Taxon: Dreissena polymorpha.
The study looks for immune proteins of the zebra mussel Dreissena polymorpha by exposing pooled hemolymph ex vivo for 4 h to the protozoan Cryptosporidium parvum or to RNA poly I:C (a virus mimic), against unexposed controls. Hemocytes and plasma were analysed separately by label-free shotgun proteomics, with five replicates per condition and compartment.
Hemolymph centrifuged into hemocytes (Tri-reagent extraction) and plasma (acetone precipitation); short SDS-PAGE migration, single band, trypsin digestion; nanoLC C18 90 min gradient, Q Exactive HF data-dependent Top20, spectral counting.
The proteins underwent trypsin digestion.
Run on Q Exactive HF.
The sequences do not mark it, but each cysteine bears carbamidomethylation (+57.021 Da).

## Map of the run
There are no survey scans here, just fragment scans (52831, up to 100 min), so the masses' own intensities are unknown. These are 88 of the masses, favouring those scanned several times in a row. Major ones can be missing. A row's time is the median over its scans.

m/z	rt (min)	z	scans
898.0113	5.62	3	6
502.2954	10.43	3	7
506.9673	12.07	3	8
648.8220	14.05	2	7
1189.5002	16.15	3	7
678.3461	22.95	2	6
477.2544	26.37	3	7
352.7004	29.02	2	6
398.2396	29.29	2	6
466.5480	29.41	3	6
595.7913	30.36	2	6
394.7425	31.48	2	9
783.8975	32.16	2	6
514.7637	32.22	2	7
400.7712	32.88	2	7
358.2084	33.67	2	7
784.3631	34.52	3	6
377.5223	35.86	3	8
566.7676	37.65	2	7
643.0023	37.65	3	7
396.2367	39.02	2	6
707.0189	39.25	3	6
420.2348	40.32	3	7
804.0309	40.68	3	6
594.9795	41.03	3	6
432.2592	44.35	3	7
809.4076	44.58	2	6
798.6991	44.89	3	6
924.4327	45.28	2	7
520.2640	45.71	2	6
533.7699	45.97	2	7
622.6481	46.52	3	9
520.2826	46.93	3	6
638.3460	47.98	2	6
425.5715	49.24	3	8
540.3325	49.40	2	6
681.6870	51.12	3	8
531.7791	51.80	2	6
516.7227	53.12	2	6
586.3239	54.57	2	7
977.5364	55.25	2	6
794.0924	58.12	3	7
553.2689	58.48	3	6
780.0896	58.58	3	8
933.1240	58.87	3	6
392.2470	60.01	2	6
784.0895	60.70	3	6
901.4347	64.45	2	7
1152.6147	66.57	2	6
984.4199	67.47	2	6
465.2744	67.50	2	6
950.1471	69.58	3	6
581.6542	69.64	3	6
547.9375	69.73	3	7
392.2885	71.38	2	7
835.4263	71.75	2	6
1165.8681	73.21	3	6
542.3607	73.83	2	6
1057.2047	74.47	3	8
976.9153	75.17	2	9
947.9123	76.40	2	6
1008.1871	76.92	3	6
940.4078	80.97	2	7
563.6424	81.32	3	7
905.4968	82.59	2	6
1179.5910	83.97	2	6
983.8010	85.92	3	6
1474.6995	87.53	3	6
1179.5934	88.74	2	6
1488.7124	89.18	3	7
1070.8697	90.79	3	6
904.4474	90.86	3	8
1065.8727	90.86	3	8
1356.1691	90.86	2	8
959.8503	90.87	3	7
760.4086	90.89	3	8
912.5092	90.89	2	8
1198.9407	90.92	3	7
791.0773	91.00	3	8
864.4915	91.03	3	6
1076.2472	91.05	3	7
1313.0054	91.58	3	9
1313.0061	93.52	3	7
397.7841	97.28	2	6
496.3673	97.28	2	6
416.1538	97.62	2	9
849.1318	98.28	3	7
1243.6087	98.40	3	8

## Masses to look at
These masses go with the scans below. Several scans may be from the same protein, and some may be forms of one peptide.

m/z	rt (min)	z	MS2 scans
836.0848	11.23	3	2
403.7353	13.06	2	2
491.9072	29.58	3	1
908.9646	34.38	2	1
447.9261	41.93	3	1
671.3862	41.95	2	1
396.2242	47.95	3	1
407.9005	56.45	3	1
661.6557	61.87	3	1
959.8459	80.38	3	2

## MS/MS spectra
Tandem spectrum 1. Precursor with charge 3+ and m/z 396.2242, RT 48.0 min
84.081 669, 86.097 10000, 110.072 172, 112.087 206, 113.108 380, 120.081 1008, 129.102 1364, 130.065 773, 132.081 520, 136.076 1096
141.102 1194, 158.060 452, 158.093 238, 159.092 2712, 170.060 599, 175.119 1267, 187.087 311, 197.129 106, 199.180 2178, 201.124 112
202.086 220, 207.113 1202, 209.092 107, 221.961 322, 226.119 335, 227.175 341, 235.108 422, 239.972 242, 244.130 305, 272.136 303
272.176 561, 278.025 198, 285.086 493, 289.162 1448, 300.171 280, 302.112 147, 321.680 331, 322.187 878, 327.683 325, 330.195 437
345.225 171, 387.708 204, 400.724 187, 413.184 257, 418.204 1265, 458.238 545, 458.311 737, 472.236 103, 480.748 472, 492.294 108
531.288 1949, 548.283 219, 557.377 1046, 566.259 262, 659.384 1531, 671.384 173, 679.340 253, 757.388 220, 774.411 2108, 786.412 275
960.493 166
Ions assigned: 175.119 is y1, 289.162 is y2, 418.204 is y3, 531.288 is y4, 659.384 is y5, 330.195 is y5^2, 774.411 is y6, 387.708 is y6^2, 960.493 is y7, 480.748 is y7^2, 227.175 is b2, 158.093 is y1-NH3, 272.136 is y2-NH3, 321.680 is y5-NH3^2, 757.388 is y6-NH3, 472.236 is y7-NH3^2, 199.180 is a2, 244.130 is internal-DK, 272.176 is internal-LW-CO, 300.171 is internal-LW, 302.112 is internal-WD, 84.081 is immonium K-NH3, 86.097 is immonium L/I, 112.087 is immonium R-NH3, 159.092 is immonium W
Proposed peptide: ILWDKIENR
Estimated probability: 0.99
From: Protein kinase C (DPMN_041170, A0A9D4HTP5)

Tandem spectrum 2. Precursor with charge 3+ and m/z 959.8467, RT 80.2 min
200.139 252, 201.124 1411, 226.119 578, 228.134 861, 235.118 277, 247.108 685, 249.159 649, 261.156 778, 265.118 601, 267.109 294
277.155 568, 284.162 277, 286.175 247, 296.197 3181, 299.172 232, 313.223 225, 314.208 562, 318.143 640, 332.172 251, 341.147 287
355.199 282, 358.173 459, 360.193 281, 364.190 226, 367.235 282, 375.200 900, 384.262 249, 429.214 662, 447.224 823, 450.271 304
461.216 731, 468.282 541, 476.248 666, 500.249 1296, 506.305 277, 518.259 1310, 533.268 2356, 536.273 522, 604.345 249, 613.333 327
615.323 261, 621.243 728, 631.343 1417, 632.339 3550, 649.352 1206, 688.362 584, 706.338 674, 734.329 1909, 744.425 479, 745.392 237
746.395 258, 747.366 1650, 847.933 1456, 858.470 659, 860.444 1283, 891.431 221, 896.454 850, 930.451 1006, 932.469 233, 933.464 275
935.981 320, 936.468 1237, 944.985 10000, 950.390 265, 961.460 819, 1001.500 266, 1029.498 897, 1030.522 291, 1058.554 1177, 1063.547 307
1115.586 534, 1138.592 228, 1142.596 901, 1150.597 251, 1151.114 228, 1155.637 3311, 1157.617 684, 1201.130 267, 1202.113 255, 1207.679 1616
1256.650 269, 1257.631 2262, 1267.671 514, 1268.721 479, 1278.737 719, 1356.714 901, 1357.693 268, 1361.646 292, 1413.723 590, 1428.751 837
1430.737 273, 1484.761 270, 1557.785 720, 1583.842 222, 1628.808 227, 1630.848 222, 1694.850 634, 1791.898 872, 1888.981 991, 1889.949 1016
Ions assigned: 261.156 is y2, 375.200 is y3, 476.248 is y4, 533.268 is y5, 632.339 is y6, 747.366 is y7, 860.444 is y8, 1155.637 is y11, 1268.721 is y12, 1428.751 is y13, 1557.785 is y14, 1694.850 is y15, 847.933 is y15^2, 1791.898 is y16, 896.454 is y16^2, 1888.981 is y17, 944.985 is y17^2, 1058.554 is y20^2, 1150.597 is y22^2, 1201.130 is y23^2, 201.124 is b2, 314.208 is b3, 649.352 is b6, 358.173 is y3-NH3, 1138.592 is y11-NH3, 935.981 is y17-H2O^2, 936.468 is y17-NH3^2, 296.197 is b3-H2O, 631.343 is b6-H2O, 744.425 is b7-H2O, 858.470 is b9-H2O, 1357.693 is b26-NH3^2, 228.134 is internal-LGG, 235.118 is internal-PH, 247.108 is internal-YT-H2O, 249.159 is internal-LY-CO, 265.118 is internal-YT, 267.109 is internal-HE, 277.155 is internal-LY, 286.175 is internal-TAL, 299.172 is internal-ALGG, 332.172 is internal-PPH, 461.216 is internal-PPHE, 621.243 is internal-PPHEC, 734.329 is internal-PPHECL
Proposed peptide: LSLYTALGGIPPHECLPVVLDVGTNNK
Estimated probability: 0.99
From: Malic enzyme N-terminal domain-containing protein (DPMN_050875, A0A9D4CIY1)

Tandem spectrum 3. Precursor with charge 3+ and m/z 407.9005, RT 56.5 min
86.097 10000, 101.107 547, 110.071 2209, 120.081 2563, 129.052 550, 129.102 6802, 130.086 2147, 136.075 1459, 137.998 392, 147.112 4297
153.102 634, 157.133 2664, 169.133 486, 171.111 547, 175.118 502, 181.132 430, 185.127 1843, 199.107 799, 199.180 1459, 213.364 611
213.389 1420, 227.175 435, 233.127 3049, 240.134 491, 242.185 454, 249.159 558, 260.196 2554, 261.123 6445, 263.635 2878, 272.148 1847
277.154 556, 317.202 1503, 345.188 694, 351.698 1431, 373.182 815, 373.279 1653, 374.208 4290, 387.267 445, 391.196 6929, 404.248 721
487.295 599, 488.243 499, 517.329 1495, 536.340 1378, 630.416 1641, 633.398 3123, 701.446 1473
Ions assigned: 147.112 is y1, 260.196 is y2, 373.279 is y3, 536.340 is y4, 633.398 is y5, 317.202 is y5^2, 391.196 is b3, 488.243 is b4, 129.102 is y1-H2O, 130.086 is y1-NH3, 242.185 is y2-H2O, 373.182 is b3-H2O, 101.107 is a1, 171.111 is internal-PT-CO, 199.107 is internal-PT, 199.180 is internal-LL-CO, 227.175 is internal-LL, 233.127 is internal-PY-CO, 249.159 is internal-YL-CO, 261.123 is internal-PY, 277.154 is internal-YL, 374.208 is internal-PYL, 86.097 is immonium L/I, 120.081 is immonium F, 136.075 is immonium Y
Proposed peptide: KFDPTPYLLK
Estimated probability: 0.99
From: SAM-dependent MTase RsmB/NOP-type domain-containing protein (DPMN_169396, A0A9D4IC68)

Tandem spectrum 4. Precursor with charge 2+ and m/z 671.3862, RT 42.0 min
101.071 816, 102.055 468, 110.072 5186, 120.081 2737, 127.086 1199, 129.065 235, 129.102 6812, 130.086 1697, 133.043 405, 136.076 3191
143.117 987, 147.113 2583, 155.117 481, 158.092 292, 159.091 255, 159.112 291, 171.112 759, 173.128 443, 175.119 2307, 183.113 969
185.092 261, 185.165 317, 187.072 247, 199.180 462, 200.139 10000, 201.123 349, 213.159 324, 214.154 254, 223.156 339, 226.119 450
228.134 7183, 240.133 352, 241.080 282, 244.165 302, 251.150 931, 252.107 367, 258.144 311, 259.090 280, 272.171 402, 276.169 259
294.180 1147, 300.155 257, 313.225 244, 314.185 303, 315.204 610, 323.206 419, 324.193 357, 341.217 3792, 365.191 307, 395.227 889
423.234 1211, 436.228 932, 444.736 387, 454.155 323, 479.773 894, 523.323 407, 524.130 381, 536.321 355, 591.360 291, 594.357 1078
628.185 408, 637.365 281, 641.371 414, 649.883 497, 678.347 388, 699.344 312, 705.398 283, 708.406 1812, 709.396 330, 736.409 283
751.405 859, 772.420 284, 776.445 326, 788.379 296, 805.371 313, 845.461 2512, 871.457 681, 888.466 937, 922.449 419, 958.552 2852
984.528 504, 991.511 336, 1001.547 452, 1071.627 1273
Ions assigned: 147.113 is y1, 294.180 is y2, 395.227 is y3, 637.365 is y5, 751.405 is y6, 888.466 is y7, 444.736 is y7^2, 1001.547 is y8, 228.134 is b2, 341.217 is b3, 591.360 is b5, 705.398 is b6, 776.445 is b7, 129.102 is y1-H2O, 130.086 is y1-NH3, 276.169 is y2-H2O, 436.228 is y7-NH3^2, 984.528 is y8-NH3, 323.206 is b3-H2O, 324.193 is b3-NH3, 200.139 is a2, 313.225 is a3, 223.156 is internal-LH-CO, 251.150 is internal-LH, 252.107 is internal-HN, 365.191 is internal-LHN, 110.072 is immonium H, 120.081 is immonium F
Proposed peptide: NLILHNAK(carb)TFK
Estimated probability: 0.70
Also possible: something unlisted, probability 0.30
From: SAM-dependent MTase RsmB/NOP-type domain-containing protein (DPMN_169396, A0A9D4IC68), if the peptide is right

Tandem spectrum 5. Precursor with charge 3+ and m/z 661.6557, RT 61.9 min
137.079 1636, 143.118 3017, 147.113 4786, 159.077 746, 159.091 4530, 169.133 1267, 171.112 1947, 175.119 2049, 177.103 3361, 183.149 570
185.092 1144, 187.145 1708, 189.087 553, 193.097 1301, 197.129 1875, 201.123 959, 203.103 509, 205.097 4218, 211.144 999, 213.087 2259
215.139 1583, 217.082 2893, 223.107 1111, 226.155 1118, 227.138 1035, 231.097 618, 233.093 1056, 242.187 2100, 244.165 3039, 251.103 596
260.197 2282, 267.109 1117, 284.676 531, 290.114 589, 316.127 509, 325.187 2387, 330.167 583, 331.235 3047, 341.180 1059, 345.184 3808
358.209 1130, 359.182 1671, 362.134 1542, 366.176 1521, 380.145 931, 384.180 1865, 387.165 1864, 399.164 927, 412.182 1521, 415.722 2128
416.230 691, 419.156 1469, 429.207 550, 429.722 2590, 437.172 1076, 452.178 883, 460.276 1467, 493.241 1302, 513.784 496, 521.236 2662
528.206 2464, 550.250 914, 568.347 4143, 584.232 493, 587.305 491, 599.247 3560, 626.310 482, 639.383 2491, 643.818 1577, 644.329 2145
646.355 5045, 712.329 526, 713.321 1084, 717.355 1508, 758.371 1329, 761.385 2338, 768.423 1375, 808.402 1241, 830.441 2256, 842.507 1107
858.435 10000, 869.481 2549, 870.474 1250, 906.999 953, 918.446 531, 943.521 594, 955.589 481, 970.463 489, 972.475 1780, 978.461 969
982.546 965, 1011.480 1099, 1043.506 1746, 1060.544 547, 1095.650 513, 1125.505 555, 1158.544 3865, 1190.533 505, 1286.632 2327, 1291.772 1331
Ions assigned: 147.113 is y1, 260.197 is y2, 331.235 is y3, 460.276 is y4, 646.355 is y5, 761.385 is y6, 858.435 is y7, 429.722 is y7^2, 972.475 is y8, 1043.506 is y9, 1158.544 is y10, 1286.632 is y11, 643.818 is y11^2, 808.402 is y14^2, 918.446 is y16^2, 205.097 is b2, 584.232 is b5, 1011.480 is b9, 1125.505 is b10, 242.187 is y2-H2O, 177.103 is a2, 330.167 is internal-SEI, 362.134 is internal-YSE-H2O, 380.145 is internal-YSE, 387.165 is internal-WEA, 399.164 is internal-PDW, 429.207 is internal-KDAN, 528.206 is internal-PDWE, 599.247 is internal-PDWEA, 712.329 is internal-PDWEAI, 159.091 is immonium W
Proposed peptide: FGYSEIKDANPDWEAIK
Estimated probability: 0.99
From: SAM-dependent MTase RsmB/NOP-type domain-containing protein (DPMN_169396, A0A9D4IC68)

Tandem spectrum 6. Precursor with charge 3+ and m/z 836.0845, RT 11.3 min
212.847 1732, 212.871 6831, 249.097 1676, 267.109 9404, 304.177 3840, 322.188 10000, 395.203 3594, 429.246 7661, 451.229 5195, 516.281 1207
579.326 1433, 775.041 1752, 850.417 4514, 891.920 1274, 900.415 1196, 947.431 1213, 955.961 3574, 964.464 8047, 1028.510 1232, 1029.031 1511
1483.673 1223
Ions assigned: 429.246 is y4, 516.281 is y5, 850.417 is y15^2, 964.464 is y17^2, 1028.510 is y18^2, 322.188 is b3, 451.229 is b4, 579.326 is b5, 304.177 is b3-H2O, 395.203 is b7-H2O^2, 249.097 is internal-HE-H2O, 267.109 is internal-HE
Proposed peptide: AIHEKPMPTHENNRPTHSPGQK
Estimated probability: 0.90
From: Death-associated protein 1 (DPMN_184029, A0A9D4I457)

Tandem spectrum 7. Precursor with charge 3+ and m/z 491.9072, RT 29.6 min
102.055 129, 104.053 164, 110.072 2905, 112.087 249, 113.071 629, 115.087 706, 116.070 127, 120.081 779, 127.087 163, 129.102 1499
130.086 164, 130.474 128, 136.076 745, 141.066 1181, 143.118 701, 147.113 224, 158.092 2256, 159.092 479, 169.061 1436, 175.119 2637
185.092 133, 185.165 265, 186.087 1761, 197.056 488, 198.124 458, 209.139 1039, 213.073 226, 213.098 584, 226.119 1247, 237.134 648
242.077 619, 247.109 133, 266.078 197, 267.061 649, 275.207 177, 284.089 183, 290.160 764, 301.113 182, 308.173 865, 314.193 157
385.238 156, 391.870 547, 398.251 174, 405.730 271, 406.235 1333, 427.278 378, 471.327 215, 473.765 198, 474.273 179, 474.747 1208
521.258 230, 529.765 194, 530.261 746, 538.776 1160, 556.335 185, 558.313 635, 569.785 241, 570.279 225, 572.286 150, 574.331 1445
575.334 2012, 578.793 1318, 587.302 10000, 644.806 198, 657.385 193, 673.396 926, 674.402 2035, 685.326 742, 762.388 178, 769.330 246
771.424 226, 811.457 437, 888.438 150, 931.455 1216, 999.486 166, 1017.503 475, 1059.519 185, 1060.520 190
Ions assigned: 175.119 is y1, 474.747 is y7^2, 538.776 is y8^2, 587.302 is y9^2, 391.870 is y9^3, 186.087 is b2, 301.113 is b3, 314.193 is y2-NH3, 427.278 is y3-NH3, 558.313 is y4-NH3, 657.385 is y5-NH3, 771.424 is y6-NH3, 931.455 is y7-NH3, 1059.519 is y8-NH3, 530.261 is y8-NH3^2, 578.793 is y9-NH3^2, 169.061 is b2-NH3, 284.089 is b3-NH3, 158.092 is a2, 198.124 is internal-PQ-CO, 226.119 is internal-PQ, 104.053 is immonium M, 112.087 is immonium R-NH3, 1060.520 is y8-NH3 13C
Proposed peptide: NADPQCNVMLRR
Estimated probability: 0.99
From: SAM-dependent MTase RsmB/NOP-type domain-containing protein (DPMN_169396, A0A9D4IC68)

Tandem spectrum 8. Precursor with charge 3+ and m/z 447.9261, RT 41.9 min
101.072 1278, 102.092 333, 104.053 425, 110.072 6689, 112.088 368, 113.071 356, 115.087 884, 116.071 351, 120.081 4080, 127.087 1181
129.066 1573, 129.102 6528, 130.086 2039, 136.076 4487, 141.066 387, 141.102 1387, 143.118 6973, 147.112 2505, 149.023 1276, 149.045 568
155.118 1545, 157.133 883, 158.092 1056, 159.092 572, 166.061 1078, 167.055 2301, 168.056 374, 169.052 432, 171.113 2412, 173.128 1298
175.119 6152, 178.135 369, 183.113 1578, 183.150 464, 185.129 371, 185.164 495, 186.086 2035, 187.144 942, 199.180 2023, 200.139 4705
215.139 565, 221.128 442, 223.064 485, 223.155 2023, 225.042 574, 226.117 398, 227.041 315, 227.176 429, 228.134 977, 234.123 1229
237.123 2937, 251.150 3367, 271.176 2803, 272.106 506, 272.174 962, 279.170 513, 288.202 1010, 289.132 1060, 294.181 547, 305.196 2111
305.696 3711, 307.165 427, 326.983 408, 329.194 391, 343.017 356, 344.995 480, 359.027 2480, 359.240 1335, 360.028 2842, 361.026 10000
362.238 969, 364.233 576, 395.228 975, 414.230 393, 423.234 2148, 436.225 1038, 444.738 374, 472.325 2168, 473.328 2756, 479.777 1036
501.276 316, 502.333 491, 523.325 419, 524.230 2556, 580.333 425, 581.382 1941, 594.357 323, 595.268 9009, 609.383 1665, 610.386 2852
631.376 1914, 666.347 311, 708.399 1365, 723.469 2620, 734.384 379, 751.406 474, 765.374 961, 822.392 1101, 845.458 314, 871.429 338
Ions assigned: no ion series assigned
Proposed peptide: unassigned

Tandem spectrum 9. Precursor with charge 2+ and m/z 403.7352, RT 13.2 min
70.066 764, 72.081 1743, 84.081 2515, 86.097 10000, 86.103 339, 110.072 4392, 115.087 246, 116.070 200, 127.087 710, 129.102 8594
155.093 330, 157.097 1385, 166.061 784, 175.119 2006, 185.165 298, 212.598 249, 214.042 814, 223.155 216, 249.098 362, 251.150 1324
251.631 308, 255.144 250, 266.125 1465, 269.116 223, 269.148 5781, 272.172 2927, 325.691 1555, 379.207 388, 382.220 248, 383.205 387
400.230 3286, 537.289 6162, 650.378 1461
Ions assigned: 175.119 is y1, 272.172 is y2, 400.230 is y3, 537.289 is y4, 269.148 is y4^2, 650.378 is y5, 325.691 is y5^2, 157.097 is b2, 255.144 is y2-NH3, 382.220 is y3-H2O, 383.205 is y3-NH3, 129.102 is a2, 223.155 is internal-IH-CO, 251.150 is internal-IH, 266.125 is internal-HQ, 379.207 is internal-IHQ, 70.066 is immonium P, 72.081 is immonium V, 86.097 is immonium L/I, 110.072 is immonium H
Proposed peptide: GVIHQPR
Estimated probability: 0.99
From: Death-associated protein 1 (DPMN_184029, A0A9D4I457)

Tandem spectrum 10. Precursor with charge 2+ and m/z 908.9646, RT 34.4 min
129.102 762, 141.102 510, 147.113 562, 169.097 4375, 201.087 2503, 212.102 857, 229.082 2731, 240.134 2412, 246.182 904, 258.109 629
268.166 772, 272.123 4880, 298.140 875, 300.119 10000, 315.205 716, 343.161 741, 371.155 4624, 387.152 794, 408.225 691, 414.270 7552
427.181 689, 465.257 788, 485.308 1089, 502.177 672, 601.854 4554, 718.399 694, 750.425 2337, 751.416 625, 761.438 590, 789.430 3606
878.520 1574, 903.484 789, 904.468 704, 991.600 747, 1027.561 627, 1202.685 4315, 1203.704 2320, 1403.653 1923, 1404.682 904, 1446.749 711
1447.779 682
Ions assigned: 147.113 is y1, 246.182 is y2, 414.270 is y4, 485.308 is y5, 750.425 is y8, 878.520 is y9, 991.600 is y10, 601.854 is y12^2, 229.082 is b2, 300.119 is b3, 371.155 is b4, 1403.653 is b14, 129.102 is y1-H2O, 201.087 is a2, 272.123 is a3, 343.161 is a4, 141.102 is internal-AP-CO, 169.097 is internal-AP, 212.102 is internal-PN, 240.134 is internal-APA, 258.109 is internal-DAA, 268.166 is internal-PAV, 387.152 is internal-DAAE
Proposed peptide: (ac)-ADAAEDPNLKAGHAPAVK
Estimated probability: 0.99
From: Death-associated protein 1 (DPMN_184029, A0A9D4I457)

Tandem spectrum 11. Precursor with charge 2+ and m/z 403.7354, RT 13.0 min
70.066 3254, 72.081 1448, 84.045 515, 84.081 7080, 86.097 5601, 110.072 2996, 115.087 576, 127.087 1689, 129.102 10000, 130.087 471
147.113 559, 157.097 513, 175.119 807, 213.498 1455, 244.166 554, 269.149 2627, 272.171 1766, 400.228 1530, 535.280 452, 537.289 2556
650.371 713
The same precursor as scan 9 and at about the same time. Recurring here: that scan's b2, y1, y2, y3, y4, y4^2 and y5.
Ions assigned: 175.119 is y1, 272.171 is y2, 400.228 is y3, 537.289 is y4, 269.149 is y4^2, 650.371 is y5, 157.097 is b2, 129.102 is a2, 70.066 is immonium P, 72.081 is immonium V, 84.045 is immonium Q-NH3, 86.097 is immonium L/I, 110.072 is immonium H
Proposed peptide: GVIHQPR
Estimated probability: 0.99
From: Death-associated protein 1 (DPMN_184029, A0A9D4I457)

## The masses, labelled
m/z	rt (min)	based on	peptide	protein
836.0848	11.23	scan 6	AIHEKPMPTHENNRPTHSPGQK	Death-associated protein 1 (A0A9D4I457)
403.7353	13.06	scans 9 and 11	GVIHQPR	Death-associated protein 1 (A0A9D4I457)
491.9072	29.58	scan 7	NADPQCNVMLRR	SAM-dependent MTase RsmB/NOP-type domain-containing protein (A0A9D4IC68)
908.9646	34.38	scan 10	(ac)-ADAAEDPNLKAGHAPAVK	Death-associated protein 1 (A0A9D4I457)
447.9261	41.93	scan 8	unassigned	-
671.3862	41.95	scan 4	NLILHNAK(carb)TFK (uncertain)	SAM-dependent MTase RsmB/NOP-type domain-containing protein (A0A9D4IC68), if the peptide is right
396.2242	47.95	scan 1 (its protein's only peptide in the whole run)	ILWDKIENR	Protein kinase C (A0A9D4HTP5) (rests on one peptide)
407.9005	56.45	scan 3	KFDPTPYLLK	SAM-dependent MTase RsmB/NOP-type domain-containing protein (A0A9D4IC68)
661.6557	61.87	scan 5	FGYSEIKDANPDWEAIK	SAM-dependent MTase RsmB/NOP-type domain-containing protein (A0A9D4IC68)
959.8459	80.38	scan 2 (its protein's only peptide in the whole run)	LSLYTALGGIPPHECLPVVLDVGTNNK	Malic enzyme N-terminal domain-containing protein (A0A9D4CIY1) (rests on one peptide)

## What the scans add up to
- Scans 3, 5 and 7: 3 peptides of SAM-dependent MTase RsmB/NOP-type domain-containing protein (DPMN_169396, A0A9D4IC68). These scans cover residues 519-535, 542-551 and 668-679 of its 721 residues. Scan 4 may belong here too.
- Scans 6, 9, 10 and 11: 3 peptides of Death-associated protein 1 (DPMN_184029, A0A9D4I457). These scans cover residues 2-19 and 81-109 of its 110 residues.